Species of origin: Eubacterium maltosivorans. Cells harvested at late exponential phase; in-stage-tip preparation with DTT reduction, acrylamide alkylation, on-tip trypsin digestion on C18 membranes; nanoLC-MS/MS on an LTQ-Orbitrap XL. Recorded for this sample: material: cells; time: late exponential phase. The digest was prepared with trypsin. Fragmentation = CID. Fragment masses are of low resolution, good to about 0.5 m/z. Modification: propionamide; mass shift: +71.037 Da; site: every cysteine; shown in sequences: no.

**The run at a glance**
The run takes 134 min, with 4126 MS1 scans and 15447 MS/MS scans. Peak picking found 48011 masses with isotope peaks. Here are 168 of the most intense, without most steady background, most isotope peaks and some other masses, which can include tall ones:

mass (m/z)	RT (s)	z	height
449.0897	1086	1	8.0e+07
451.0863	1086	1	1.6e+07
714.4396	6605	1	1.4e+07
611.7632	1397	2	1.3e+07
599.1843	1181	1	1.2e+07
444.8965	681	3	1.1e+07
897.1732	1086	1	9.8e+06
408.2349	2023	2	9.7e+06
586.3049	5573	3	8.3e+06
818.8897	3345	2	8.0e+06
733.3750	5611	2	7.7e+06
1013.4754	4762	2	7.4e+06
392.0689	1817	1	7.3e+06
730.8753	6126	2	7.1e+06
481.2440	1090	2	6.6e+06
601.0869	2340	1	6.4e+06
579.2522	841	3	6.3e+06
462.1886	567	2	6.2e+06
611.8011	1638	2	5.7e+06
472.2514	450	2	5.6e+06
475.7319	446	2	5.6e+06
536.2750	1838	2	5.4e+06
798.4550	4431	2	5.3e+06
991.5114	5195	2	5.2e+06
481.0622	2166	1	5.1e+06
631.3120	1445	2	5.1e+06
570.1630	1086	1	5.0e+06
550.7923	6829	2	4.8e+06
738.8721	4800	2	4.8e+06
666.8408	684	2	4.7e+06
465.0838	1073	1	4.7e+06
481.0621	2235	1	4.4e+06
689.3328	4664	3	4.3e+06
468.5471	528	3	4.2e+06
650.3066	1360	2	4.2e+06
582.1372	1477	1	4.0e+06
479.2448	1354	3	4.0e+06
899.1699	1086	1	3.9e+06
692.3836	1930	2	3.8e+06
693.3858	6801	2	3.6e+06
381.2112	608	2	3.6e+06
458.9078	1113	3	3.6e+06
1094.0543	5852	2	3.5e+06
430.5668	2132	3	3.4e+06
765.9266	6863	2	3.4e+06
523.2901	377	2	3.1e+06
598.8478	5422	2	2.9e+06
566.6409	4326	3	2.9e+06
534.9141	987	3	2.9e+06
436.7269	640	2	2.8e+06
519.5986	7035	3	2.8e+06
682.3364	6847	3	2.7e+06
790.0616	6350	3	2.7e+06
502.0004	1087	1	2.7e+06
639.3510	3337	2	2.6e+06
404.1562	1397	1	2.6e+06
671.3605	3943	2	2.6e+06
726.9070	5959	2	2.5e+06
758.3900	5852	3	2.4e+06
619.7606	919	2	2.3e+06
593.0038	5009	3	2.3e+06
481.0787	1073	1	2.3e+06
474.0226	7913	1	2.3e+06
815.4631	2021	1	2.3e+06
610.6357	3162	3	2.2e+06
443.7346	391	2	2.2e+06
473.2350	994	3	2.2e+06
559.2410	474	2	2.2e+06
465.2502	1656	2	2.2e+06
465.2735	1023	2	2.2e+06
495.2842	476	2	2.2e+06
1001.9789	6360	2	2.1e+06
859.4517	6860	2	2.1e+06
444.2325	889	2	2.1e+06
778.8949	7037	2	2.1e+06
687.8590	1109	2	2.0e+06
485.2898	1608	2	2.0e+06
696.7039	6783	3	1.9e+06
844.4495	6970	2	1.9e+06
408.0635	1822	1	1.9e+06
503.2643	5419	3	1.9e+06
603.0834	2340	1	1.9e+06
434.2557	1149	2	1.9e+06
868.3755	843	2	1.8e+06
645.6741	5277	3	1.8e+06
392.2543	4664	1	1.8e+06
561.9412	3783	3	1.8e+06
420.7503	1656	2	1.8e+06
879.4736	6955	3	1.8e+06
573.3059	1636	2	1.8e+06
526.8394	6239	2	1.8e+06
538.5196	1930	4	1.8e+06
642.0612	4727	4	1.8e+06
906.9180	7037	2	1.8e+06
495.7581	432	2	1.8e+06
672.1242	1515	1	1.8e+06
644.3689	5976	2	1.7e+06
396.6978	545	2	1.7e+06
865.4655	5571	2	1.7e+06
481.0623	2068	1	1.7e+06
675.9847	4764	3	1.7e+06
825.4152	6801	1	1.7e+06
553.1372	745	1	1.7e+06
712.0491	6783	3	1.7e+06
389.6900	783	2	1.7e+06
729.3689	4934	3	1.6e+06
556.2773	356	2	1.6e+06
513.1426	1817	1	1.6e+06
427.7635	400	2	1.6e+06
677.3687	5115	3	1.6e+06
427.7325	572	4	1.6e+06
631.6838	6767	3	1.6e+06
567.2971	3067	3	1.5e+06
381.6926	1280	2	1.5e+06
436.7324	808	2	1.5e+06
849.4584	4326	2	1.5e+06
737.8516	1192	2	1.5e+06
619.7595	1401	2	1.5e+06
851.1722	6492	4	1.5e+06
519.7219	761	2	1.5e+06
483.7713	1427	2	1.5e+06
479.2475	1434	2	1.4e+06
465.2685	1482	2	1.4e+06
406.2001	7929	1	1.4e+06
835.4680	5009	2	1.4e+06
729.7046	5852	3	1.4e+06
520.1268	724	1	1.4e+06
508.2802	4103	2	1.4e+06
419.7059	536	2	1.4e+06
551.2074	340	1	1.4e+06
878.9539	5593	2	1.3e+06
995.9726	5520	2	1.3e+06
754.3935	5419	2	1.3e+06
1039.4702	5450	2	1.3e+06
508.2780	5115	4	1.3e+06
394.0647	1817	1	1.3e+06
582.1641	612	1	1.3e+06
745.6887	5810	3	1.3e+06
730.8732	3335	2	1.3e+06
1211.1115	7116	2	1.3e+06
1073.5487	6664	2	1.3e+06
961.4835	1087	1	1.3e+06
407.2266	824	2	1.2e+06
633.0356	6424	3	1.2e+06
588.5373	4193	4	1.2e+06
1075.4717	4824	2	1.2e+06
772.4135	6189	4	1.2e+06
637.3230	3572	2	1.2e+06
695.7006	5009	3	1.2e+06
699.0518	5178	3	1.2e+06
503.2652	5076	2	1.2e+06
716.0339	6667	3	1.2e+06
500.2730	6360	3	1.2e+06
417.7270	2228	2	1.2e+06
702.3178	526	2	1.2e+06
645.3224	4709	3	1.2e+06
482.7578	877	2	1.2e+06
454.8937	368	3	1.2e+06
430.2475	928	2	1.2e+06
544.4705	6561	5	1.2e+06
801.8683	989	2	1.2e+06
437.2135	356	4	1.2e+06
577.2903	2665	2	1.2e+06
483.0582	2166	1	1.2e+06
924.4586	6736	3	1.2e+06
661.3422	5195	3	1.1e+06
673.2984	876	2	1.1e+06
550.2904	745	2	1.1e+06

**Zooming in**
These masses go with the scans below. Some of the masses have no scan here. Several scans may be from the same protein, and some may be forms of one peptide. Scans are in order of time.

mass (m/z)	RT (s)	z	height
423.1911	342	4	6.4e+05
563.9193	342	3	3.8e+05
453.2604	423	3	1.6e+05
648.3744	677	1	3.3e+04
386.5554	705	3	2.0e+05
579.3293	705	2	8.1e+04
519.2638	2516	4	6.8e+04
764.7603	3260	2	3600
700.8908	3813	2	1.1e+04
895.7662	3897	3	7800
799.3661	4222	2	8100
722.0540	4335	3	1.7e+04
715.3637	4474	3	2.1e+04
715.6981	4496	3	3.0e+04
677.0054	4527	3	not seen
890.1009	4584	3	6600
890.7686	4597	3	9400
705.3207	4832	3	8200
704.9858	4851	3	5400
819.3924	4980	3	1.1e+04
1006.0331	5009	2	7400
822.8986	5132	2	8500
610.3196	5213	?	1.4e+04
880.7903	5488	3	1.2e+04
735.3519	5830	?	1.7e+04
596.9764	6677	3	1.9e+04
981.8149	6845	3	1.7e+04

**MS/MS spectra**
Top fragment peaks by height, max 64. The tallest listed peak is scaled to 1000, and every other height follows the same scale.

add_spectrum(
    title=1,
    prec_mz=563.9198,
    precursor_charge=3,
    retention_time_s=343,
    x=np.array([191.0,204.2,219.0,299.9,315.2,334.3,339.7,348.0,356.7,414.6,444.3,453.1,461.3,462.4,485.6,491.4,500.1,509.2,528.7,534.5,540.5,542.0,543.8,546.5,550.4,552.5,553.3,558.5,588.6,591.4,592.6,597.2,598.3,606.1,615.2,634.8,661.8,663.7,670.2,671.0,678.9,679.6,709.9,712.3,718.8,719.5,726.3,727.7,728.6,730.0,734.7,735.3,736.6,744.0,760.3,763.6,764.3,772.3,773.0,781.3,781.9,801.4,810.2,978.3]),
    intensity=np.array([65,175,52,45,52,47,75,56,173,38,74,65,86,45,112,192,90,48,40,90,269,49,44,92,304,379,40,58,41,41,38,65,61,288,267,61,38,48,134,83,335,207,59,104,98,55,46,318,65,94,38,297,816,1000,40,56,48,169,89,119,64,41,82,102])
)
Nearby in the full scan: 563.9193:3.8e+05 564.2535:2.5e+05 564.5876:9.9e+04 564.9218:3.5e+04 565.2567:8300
Best match: AFDKETGNDNHQEGK
Conf.: very strong, 99%
Identified fragments: b13^2+ at 744.0 | y13^2+ at 736.6 | y12^2+ at 678.9 | y10^2+ at 550.4 | y14^3+ at 540.5 | y11^2+ or b11^2+ at 615.2 | y13^3+ or y9-NH3^2+ at 491.4 | y2 at 204.2 | y6^2+ at 356.7 | b14^2+ at 772.3 | y6 at 712.3 | b9 at 978.3 | y9^2+ at 500.1 | y4 at 461.3 | y14^2+ at 810.2 | b2 at 219.0 | y3-H2O at 315.2 | b3 at 334.3 | b5 at 591.4

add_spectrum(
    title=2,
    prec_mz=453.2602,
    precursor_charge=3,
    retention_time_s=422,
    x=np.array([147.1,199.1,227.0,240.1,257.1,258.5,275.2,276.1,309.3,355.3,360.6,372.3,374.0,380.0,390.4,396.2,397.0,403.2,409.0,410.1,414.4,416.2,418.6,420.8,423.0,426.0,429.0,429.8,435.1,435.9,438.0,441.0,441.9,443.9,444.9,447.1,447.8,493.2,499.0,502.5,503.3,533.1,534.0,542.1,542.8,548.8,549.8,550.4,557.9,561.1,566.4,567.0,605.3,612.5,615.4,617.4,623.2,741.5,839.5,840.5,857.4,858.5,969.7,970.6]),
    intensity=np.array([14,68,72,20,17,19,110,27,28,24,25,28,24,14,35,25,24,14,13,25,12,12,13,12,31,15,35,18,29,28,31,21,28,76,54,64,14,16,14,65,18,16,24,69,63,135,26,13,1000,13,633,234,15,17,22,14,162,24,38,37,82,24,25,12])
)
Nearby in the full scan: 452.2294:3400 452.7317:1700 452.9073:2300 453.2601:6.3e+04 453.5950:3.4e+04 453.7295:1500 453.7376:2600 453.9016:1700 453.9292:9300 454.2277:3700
Best match: LIQKEENLDKK
Conf.: very strong, 99%
Identified fragments: y9^2+ at 566.4 | y10^2+ at 623.2 | y2 at 275.2 | y7-H2O at 857.4 | a2 at 199.1 | y8^2+ at 502.5 | y5^2+ at 309.3 | b3 at 355.3 | b6 at 741.5 | y7-H2O 13C at 858.5

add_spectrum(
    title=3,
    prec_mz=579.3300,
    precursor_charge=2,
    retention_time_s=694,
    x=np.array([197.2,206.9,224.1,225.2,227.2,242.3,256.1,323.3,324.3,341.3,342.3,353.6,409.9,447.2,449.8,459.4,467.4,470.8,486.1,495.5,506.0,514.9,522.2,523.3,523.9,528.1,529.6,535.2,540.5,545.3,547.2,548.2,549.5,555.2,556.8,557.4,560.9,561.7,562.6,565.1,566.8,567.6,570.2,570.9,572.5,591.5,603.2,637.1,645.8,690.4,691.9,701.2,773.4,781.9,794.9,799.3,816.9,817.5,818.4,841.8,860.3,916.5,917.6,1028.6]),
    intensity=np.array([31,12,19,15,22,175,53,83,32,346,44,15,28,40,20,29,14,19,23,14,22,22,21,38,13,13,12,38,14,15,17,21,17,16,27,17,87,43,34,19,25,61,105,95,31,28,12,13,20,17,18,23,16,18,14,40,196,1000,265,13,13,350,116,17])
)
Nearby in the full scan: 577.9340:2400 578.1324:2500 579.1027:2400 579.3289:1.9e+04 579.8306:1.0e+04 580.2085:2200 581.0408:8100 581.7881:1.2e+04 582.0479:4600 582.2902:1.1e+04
Best match: LKVPEGTQTGK
Conf.: strong, 95%
Identified fragments: y8 at 817.5 | y9 at 916.5 | b3 at 341.3 | y8 13C at 818.4 | b2 at 242.3 | y9 13C at 917.6 | parent-H2O^2+ at 570.2 | b3-H2O at 323.3 | y6 at 591.5

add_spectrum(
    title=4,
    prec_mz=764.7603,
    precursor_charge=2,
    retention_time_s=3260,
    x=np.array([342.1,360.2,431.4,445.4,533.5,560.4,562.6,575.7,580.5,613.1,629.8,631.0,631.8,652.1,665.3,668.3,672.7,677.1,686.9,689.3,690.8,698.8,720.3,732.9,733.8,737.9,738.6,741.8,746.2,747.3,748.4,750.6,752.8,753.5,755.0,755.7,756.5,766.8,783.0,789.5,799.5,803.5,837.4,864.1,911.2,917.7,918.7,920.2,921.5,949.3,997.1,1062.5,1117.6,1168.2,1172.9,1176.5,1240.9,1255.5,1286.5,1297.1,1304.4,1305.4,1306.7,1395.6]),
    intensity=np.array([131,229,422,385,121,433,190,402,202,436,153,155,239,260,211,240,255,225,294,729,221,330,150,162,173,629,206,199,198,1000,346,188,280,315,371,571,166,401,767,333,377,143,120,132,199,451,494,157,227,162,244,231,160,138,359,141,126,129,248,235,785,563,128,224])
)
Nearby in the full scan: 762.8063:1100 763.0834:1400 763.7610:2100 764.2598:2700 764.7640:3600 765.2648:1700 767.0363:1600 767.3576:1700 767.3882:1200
Best match: none found

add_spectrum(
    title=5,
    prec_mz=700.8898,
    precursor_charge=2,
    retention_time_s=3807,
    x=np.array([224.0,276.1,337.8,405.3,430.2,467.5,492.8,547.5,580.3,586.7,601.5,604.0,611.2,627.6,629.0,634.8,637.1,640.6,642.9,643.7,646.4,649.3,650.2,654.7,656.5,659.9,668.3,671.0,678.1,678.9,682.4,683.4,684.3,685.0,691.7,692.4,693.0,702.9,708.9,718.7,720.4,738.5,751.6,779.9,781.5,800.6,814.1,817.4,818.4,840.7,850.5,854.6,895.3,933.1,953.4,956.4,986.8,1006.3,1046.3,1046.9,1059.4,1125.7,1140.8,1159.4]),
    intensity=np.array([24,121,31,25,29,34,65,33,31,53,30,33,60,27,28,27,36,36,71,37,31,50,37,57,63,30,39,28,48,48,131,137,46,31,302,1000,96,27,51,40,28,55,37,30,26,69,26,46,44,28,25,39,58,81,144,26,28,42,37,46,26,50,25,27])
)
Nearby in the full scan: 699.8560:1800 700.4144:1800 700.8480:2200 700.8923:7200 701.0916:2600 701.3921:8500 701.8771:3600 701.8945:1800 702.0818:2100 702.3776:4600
Best match: QILLDDVAKETR
Conf.: very strong, 99%
Identified fragments: parent-H2O^2+ at 692.4 | y2 at 276.1 | b10 at 1125.7 | b8-H2O at 850.5 | y3 at 405.3

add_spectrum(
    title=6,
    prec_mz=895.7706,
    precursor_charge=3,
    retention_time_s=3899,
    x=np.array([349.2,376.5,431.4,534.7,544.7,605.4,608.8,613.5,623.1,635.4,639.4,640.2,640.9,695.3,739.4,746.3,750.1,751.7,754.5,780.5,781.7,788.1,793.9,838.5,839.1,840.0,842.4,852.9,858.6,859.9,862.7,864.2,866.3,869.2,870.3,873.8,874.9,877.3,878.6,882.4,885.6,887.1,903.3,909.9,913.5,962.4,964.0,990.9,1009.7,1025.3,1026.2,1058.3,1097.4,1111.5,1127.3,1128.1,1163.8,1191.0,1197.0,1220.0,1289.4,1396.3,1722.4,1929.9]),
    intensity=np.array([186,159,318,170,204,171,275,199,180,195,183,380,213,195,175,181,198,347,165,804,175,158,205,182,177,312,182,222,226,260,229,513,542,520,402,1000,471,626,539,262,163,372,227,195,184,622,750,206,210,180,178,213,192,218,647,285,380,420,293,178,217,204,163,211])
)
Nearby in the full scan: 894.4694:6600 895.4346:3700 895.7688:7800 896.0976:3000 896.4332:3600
Best match: CAADHVAENTITVVN[+0.9840]LPNDEM[+15.9949]KGR
Conf.: very weak, 20%
Also possible: CAADHVAENTITVVNLPNDEM[+15.9949]KGR picked at isotope +1 (very weak, 15%); something unlisted (moderate, 65%)
Identified fragments for the leading candidate: y10 at 1191.0 | b21^2+ at 1163.8 | y6 at 751.7 | b11 at 1197.0 | b16^2+ at 862.7 | y15^2+ at 852.9 | y18^2+ at 1009.7 | y12^2+ at 695.3 | y16^2+ at 909.9 | y6^2+ at 376.5

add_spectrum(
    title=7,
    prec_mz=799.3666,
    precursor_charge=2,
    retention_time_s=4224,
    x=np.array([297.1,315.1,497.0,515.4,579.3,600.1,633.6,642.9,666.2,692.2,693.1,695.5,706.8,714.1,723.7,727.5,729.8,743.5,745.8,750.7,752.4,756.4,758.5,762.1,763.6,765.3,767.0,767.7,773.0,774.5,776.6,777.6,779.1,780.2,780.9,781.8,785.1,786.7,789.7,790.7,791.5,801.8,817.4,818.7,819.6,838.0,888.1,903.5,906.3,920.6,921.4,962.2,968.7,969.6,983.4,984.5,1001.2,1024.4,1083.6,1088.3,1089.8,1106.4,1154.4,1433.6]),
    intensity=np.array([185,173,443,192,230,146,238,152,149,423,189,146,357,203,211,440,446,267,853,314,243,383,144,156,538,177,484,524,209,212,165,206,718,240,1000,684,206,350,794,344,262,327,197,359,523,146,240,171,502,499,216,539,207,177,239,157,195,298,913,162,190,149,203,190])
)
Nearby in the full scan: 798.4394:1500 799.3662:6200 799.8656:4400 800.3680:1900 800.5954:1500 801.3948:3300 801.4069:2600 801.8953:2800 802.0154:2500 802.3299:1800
Best match: EANEAYEVLSDETK
Conf.: very strong, 99%
Identified fragments: y9 at 1083.6 | b8 at 906.3 | y8 at 920.6 | y6 at 692.2 | y5 at 579.3 | y8 13C at 921.4 | y10 at 1154.4 | b5 at 515.4 | b13-H2O at 1433.6 | y6 13C at 693.1 | b3-H2O at 297.1 | b3 at 315.1 | y8-NH3 at 903.5 | b10 at 1106.4

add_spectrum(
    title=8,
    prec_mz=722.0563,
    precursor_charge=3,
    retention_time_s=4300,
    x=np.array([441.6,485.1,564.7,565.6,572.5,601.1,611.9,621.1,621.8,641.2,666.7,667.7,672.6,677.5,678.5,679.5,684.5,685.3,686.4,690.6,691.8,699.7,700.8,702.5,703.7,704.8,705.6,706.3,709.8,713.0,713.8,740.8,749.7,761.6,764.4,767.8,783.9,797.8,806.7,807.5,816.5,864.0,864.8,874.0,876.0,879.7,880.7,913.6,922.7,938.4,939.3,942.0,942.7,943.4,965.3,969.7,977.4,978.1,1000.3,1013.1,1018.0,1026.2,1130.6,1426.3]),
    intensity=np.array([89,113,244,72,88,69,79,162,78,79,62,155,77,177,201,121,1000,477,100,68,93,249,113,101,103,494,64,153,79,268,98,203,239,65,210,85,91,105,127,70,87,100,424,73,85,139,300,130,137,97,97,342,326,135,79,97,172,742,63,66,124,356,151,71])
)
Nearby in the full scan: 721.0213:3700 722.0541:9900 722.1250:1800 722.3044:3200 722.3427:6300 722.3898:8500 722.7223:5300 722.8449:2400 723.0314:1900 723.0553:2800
Best match: IPAGVDNGSILPLRGEGNTGAR
Conf.: very strong, 99%
Identified fragments: y21^3+ at 684.5 | y21^2+ at 1026.2 | y19^2+ at 942.0 | y11^2+ at 564.7 | y15^2+ at 749.7 | y13^2+ at 677.5 | y20^2+ at 977.4 | y12^2+ at 621.1 | b8-H2O at 706.3 | b19-H2O^2+ at 922.7 | y18^2+ at 913.6 | y16^2+ at 806.7 | b14^2+ at 702.5 | y17^2+ at 864.0 | y12-H2O^2+ at 611.9 | y8 at 761.6

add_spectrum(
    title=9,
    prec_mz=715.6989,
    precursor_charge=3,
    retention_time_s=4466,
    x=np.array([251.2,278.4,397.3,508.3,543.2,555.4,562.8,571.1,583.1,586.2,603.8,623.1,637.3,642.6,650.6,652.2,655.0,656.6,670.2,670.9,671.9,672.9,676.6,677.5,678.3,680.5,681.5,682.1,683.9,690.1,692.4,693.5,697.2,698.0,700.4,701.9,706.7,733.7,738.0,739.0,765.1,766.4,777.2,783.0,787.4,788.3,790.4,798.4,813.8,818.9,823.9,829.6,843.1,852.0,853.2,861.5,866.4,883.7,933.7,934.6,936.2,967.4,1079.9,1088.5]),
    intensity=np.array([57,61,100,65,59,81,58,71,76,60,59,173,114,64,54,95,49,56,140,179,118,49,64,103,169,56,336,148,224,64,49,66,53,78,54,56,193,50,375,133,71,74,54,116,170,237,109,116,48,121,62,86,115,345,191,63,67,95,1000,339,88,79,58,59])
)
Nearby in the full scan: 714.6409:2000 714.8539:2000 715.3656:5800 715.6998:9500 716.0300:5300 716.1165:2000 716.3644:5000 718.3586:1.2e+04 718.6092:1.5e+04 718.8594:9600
Best match: DYYEVLGVEKSASADEIKK picked at isotope +1
Conf.: strong, 90%
Identified fragments: y17^2+ at 933.7 | y14^2+ at 738.0 | y16^2+ at 852.0 | y13^2+ at 681.5 | y15^2+ at 787.4 | b12^2+ at 678.3 | b5 at 670.2 | y7 at 790.4 | b5-H2O at 652.2 | b4 at 571.1 | y8 at 861.5

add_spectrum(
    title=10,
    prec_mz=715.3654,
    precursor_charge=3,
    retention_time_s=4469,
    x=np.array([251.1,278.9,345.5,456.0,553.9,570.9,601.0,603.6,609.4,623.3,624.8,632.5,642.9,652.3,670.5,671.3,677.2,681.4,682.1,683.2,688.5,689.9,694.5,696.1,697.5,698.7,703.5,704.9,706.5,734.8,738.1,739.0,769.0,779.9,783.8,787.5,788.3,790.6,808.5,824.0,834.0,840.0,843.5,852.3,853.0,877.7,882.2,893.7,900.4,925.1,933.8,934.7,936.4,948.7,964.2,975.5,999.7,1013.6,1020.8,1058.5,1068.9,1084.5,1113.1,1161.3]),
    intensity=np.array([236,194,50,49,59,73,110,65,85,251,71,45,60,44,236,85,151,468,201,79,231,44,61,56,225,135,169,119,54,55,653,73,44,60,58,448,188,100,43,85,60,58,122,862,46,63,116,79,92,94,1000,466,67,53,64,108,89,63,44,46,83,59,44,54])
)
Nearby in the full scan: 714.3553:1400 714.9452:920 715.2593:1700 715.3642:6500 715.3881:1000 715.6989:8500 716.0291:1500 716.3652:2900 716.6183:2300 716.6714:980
Best match: DYYEVLGVEKSASADEIKK
Conf.: very strong, 99%
Identified fragments: y17^2+ at 933.8 | y16^2+ at 852.3 | y14^2+ at 738.1 | y13^2+ at 681.4 | y15^2+ at 787.5 | a2 at 251.1 | b5 at 670.5 | y6 at 703.5 | y18^3+ at 677.2 | y7 at 790.6 | b18^2+ at 999.7 | b5 13C at 671.3 | y11^2+ at 603.6 | y9 at 948.7 | y5 at 632.5 | b5-H2O at 652.3

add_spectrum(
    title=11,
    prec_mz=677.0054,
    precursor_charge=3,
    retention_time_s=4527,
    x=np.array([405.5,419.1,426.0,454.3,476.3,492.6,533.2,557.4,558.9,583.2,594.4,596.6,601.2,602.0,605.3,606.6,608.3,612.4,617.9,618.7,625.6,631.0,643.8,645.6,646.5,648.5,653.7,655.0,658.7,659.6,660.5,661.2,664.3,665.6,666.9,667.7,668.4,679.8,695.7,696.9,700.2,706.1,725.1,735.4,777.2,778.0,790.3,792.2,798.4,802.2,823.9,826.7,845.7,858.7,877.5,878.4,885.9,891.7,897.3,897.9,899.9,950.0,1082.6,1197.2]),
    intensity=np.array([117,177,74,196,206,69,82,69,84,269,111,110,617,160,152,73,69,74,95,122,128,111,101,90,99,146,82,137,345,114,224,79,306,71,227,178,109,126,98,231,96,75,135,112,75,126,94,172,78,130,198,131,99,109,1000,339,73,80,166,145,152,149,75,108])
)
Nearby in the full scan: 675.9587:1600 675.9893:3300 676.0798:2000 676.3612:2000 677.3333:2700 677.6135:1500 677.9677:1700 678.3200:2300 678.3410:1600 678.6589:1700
Best match: FKEANEAYEVLSDETKR
Conf.: very strong, 98%
Identified fragments: y15^2+ at 877.5 | b4 at 476.3 | y5 at 648.5 | y6 at 735.4 | b7 at 790.3 | b9 at 1082.6 | y13^2+ at 777.2

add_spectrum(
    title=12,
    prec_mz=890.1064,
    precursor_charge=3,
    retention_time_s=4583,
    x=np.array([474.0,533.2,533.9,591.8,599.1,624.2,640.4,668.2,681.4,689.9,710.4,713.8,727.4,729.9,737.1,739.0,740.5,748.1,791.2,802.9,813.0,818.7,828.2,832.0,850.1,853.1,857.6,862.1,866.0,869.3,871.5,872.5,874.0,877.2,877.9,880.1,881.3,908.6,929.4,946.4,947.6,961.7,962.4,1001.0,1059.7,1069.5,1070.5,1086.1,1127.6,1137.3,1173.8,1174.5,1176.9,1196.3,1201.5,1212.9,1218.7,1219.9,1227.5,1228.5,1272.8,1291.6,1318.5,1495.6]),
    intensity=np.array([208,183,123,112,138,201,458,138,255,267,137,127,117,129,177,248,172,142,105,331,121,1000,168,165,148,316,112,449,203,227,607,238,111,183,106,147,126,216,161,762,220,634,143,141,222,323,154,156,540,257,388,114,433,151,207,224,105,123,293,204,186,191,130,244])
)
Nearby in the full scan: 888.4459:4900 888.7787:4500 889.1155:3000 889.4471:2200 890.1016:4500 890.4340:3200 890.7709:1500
Best match: CAADHVAENTITVVNLPNDEMKGR
Conf.: strong, 90%
Identified fragments: y8 at 946.4 | b12-H2O^2+ or a6 at 640.4 | b16^2+ at 862.1 | y21^2+ at 1176.9 | y10 at 1173.8 | b16-H2O^2+ at 853.1 | b13-H2O^2+ at 689.9 | b14 at 1495.6 | y9 at 1059.7 | y8 13C at 947.6 | y13^2+ at 737.1 | y8-NH3 at 929.4 | y18^2+ at 1001.0 | b11^2+ at 599.1 | b6 at 668.2

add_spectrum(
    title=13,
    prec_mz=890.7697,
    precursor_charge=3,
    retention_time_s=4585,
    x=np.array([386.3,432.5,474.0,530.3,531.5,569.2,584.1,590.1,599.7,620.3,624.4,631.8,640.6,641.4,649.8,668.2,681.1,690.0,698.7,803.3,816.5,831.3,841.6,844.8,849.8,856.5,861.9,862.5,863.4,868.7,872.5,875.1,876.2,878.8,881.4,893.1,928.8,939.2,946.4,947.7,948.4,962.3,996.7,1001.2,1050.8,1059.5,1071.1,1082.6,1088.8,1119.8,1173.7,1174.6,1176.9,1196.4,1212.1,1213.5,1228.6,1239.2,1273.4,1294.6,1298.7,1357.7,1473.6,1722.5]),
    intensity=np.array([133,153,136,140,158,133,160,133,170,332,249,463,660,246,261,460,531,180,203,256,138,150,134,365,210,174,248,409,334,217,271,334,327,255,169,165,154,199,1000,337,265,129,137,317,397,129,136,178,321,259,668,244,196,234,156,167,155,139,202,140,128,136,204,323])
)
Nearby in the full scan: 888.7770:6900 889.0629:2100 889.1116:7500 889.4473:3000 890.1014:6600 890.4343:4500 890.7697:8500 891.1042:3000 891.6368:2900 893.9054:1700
Best match: CAADHVAENTITVVNLPNDEMKGR picked at isotope +2
Conf.: moderate, 80%
Also possible: CAADHVAENTITVVN[+0.9840]LPNDEMKGR picked at isotope +1 (very weak, 15%)
Identified fragments for the leading candidate: y8 at 946.4 | y10 at 1173.7 | b6 at 668.2 | y19^2+ at 1050.8 | y5 at 620.3 | y18^2+ at 1001.2 | b12^2+ at 649.8 | b16^2+ at 861.9 | y10 13C at 1174.6 | b11 at 1196.4 | b13^2+ at 698.7 | y21^2+ at 1176.9 | b13-H2O^2+ at 690.0 | y22^2+ at 1212.1 | y7-H2O at 831.3 | y9^2+ at 530.3 | y8^2+ at 474.0 | b5 at 569.2 | y9 at 1059.5

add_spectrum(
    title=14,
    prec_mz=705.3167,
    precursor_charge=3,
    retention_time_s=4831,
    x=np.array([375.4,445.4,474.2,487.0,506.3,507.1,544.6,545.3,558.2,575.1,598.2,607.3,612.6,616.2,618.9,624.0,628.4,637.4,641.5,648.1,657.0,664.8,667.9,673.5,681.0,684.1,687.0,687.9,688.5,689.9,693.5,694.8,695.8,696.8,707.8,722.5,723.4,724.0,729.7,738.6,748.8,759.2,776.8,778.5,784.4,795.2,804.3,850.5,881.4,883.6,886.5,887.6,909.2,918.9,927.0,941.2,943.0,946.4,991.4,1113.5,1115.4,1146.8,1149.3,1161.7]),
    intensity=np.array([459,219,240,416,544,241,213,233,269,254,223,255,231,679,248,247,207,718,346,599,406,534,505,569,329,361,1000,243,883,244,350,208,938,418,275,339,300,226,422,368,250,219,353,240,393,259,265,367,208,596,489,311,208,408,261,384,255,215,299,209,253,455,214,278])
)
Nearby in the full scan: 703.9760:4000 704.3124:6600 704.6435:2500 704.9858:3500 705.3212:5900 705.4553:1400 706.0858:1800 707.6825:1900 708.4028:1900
Best match: IM[+15.9949]VKPDSVNDDDMMMLSR picked at isotope +1
Conf.: strong, 95%
Identified fragments: y5 at 637.4 | b11^2+ at 616.2 | y7 at 883.6 | b12^2+ at 673.5 | y4 at 506.3 | b8 at 886.5 | y3 at 375.4 | b8 13C at 887.6 | y12^2+ at 707.8 | b10^2+ at 558.2 | y4 13C at 507.1 | y9 at 1113.5

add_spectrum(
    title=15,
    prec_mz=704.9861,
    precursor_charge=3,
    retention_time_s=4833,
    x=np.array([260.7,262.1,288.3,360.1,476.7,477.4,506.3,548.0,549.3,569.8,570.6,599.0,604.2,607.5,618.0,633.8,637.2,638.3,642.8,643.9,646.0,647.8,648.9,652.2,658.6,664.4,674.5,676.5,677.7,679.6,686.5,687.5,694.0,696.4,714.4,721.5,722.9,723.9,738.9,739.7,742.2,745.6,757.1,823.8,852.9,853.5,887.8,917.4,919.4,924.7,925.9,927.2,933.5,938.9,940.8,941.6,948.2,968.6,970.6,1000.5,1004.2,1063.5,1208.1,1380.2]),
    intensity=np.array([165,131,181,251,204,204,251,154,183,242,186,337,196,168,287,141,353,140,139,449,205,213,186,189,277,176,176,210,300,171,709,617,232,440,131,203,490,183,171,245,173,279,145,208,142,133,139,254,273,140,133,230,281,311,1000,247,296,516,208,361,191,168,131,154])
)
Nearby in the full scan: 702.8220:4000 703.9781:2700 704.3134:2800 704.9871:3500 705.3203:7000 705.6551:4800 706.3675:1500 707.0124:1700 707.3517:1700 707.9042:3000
Best match: IMVKPDSVNDDDM[+15.9949]MMLSR
Conf.: moderate, 75%
Also possible: IM[+15.9949]VKPDSVNDDDMMMLSR (very weak, 15%)
Identified fragments for the leading candidate: y17^2+ at 1000.5 | y5 at 637.2 | b11-H2O^2+ at 599.0 | b16-H2O^2+ at 917.4 | y4 at 506.3 | b13^2+ at 738.9 | y5 13C at 638.3 | b8-NH3 at 853.5 | y2 at 262.1

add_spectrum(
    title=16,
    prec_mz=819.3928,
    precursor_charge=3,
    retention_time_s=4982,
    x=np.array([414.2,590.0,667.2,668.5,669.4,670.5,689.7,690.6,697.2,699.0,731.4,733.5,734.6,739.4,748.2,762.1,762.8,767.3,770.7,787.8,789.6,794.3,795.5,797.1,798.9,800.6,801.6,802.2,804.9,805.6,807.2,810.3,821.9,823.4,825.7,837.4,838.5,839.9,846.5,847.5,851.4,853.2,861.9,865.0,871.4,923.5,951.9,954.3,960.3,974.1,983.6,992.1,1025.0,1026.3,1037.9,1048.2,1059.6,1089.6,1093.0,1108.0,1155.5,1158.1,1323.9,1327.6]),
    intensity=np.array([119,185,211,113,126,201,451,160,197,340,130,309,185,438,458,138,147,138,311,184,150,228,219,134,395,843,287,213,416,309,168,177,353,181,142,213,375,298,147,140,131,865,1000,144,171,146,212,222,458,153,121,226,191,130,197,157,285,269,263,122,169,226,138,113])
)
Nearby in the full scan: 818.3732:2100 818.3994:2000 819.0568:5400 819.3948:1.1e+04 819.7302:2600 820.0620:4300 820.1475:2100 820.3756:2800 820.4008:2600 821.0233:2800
Best match: CAADHVAENTITVVNLPNDEMK picked at isotope +1
Conf.: very strong, 99%
Identified fragments: b16^2+ at 861.9 | b16-H2O^2+ at 853.2 | y8 at 960.3 | b14^2+ at 748.2 | b7 at 739.4 | b13^2+ at 699.0 | y6 at 733.5 | b15^2+ at 805.6 | y9 at 1059.6 | b20^2+ at 1089.6 | b19^2+ at 1025.0 | b11-H2O^2+ at 590.0 | y6 13C at 734.6 | b21^2+ at 1155.5 | y7 at 846.5 | b4-H2O at 414.2

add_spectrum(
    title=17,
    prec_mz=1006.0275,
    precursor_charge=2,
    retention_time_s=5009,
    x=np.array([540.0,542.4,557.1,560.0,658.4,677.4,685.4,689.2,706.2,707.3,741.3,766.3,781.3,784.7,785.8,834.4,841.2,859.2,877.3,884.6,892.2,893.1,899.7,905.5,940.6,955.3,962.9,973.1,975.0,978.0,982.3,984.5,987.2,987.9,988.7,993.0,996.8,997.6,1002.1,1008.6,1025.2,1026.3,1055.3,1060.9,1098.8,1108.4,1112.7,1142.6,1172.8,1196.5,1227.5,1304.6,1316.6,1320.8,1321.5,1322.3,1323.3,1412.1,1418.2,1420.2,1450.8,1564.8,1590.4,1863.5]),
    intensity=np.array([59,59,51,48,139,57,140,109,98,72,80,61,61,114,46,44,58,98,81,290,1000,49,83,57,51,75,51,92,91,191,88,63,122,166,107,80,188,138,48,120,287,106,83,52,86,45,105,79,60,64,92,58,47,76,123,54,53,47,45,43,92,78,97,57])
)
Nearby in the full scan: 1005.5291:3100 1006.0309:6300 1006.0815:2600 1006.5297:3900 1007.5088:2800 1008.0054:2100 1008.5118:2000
Best match: QVPGTSNVEVDPETGVLIR picked at isotope +1
Conf.: weak, 45%
Also possible: Q[+0.9840]VPGTSNVEVDPETGVLIR (very weak, 25%); QVPGTSN[+0.9840]VEVDPETGVLIR (very weak, 10%); something unlisted (very weak, 20%)
Identified fragments for the leading candidate: y17^2+ at 892.2 | y8 at 884.6 | y6 at 658.4 | y11 at 1227.5 | y10 at 1098.8 | b8-NH3 at 766.3 | a6 at 542.4 | b11-H2O at 1108.4

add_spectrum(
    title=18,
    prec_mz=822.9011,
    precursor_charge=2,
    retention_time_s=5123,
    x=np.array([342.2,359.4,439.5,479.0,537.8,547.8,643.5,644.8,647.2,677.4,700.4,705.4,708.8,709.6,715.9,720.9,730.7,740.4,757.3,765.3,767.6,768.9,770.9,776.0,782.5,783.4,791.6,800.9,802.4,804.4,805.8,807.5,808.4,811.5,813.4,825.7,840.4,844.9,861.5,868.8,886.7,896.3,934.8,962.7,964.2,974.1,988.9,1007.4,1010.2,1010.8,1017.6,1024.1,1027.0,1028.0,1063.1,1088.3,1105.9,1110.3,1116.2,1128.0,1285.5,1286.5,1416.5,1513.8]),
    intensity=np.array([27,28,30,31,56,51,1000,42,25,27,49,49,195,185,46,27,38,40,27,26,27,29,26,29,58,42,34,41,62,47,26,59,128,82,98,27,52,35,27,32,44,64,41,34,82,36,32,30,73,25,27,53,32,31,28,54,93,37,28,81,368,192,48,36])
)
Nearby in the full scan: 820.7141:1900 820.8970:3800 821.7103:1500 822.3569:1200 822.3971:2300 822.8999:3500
Best match: NIMPPTEIQNAMER picked at isotope +1
Conf.: moderate, 75%
Also possible: something unlisted (very weak, 25%)
Identified fragments: y11^2+ at 643.5 | y11 at 1285.5 | y12^2+ at 708.8 | y11 13C at 1286.5 | parent-H2O^2+ at 813.4 | b8 at 896.3 | y12 at 1416.5 | b9-NH3 at 1007.4

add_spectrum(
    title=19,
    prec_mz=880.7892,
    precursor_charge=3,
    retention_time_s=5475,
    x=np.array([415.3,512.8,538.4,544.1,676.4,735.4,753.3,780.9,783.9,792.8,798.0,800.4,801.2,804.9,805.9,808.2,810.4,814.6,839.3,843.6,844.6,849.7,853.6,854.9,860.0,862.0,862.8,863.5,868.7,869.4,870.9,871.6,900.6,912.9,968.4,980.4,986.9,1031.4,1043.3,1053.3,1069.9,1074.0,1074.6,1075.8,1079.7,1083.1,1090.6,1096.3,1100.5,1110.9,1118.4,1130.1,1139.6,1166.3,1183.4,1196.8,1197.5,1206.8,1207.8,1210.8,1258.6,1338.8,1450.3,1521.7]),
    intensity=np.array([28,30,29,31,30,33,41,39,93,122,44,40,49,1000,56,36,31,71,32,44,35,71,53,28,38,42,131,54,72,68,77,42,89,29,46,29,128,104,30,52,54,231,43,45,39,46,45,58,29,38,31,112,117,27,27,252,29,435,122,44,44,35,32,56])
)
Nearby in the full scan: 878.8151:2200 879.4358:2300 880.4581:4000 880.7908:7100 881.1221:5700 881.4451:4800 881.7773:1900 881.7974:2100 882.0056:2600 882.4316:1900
Best match: no confident match

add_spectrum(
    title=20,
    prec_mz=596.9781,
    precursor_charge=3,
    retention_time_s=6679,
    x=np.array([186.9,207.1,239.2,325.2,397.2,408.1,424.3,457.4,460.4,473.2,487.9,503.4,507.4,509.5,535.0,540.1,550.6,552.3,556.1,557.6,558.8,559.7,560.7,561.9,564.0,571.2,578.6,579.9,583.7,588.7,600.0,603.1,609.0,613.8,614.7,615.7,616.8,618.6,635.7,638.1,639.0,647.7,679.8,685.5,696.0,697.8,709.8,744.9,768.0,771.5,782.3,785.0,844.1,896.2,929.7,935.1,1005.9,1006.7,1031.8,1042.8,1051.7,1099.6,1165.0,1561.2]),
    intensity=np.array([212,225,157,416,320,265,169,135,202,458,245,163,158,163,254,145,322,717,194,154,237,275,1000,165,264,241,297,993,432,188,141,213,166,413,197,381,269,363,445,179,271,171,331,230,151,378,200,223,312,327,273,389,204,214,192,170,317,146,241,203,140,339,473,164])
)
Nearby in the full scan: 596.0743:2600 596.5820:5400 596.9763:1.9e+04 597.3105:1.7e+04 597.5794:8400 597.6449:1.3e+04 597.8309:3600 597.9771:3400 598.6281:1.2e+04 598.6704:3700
Best match: not identified

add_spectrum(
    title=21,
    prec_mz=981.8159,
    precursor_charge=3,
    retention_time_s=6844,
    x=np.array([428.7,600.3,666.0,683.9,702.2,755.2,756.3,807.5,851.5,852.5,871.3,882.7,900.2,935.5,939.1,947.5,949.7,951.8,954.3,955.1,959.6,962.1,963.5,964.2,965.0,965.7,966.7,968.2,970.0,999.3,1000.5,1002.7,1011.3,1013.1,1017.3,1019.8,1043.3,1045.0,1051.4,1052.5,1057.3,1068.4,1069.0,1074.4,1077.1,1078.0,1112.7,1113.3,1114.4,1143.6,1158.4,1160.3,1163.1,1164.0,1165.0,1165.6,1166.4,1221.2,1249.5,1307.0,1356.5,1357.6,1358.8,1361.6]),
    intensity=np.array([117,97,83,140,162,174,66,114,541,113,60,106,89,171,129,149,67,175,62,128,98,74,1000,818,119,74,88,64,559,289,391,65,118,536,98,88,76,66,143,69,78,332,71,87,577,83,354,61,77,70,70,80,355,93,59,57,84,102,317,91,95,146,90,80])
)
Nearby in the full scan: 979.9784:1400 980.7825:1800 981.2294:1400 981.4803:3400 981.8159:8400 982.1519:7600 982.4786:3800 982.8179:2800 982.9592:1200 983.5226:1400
Best match: QTTDGDTAQVGPEMAEFLSIPHVTNVGK picked at isotope +1
Conf.: very strong, 98%
Identified fragments: y18^2+ at 963.5 | y20^2+ at 1077.1 | y8 at 851.5 | y19^2+ at 1013.1 | y22^2+ at 1163.1 | y21^2+ at 1112.7 | y24^2+ at 1249.5 | b10-H2O at 999.3 | b7-NH3 at 702.2 | y9-NH3 at 947.5 | y26^2+ at 1357.6 | y10 at 1051.4 | y27^3+ at 939.1 | b16-H2O^2+ at 807.5 | y8 13C at 852.5 | b10 at 1017.3 | y6-NH3 or b6-H2O at 600.3 | y25^2+ at 1307.0 | b11 at 1074.4 | b11-NH3 at 1057.3 | y10 13C at 1052.5

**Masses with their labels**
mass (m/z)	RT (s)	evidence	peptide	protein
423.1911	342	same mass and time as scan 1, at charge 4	AFDKETGNDNHQEGK	dnaJ
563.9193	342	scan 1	AFDKETGNDNHQEGK	dnaJ
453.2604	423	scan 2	LIQKEENLDKK	rny
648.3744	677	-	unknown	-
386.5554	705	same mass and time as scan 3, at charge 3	LKVPEGTQTGK	dnaJ
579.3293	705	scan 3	LKVPEGTQTGK	dnaJ
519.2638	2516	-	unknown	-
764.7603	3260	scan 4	unknown	-
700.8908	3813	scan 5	QILLDDVAKETR	rny
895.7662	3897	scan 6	CAADHVAENTITVVN[+0.9840]LPNDEM[+15.9949]KGR (only a guess)	rny, if the peptide is right
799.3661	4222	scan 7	EANEAYEVLSDETK	dnaJ
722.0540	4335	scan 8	IPAGVDNGSILPLRGEGNTGAR	dnaJ
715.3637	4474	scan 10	DYYEVLGVEKSASADEIKK	dnaJ
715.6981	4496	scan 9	DYYEVLGVEKSASADEIKK picked at isotope +1	dnaJ
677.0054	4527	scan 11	FKEANEAYEVLSDETKR	dnaJ
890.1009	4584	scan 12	CAADHVAENTITVVNLPNDEMKGR	rny
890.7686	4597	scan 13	CAADHVAENTITVVNLPNDEMKGR picked at isotope +2 (uncertain)	rny
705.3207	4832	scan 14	IM[+15.9949]VKPDSVNDDDMMMLSR picked at isotope +1	rny
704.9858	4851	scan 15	IMVKPDSVNDDDM[+15.9949]MMLSR (site uncertain)	rny
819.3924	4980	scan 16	CAADHVAENTITVVNLPNDEMK picked at isotope +1	rny
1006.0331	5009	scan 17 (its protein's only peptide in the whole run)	QVPGTSNVEVDPETGVLIR picked at isotope +1 (only a guess)	Electron transfer flavoprotein small subunit (A0A4P9C478), if the peptide is right (rests on one peptide)
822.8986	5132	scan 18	NIMPPTEIQNAMER picked at isotope +1 (uncertain)	SPFH/Band 7/PHB domain protein (A0A4P9C5X0), if the peptide is right
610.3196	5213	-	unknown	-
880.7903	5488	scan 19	unknown	-
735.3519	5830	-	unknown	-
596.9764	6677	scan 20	unknown	-
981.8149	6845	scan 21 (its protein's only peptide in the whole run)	QTTDGDTAQVGPEMAEFLSIPHVTNVGK picked at isotope +1	Electron transfer flavoprotein small subunit (A0A4P9C478) (rests on one peptide)

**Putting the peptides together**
- Scans 1, 3, 7, 8, 9, 10 and 11: 6 peptides of Chaperone protein DnaJ (dnaJ, A0A4P9CCK5). These scans cover residues 6-24, 48-64, 236-257, 311-321 and 363-377 of its 388 residues.
- Scans 2, 5, 12, 13, 14, 15 and 16: 5 peptides of Ribonuclease Y (rny, A0A4V1GLX5). These scans cover residues 92-102, 151-162, 195-218 and 466-483 of its 514 residues. Scan 6 may belong here too.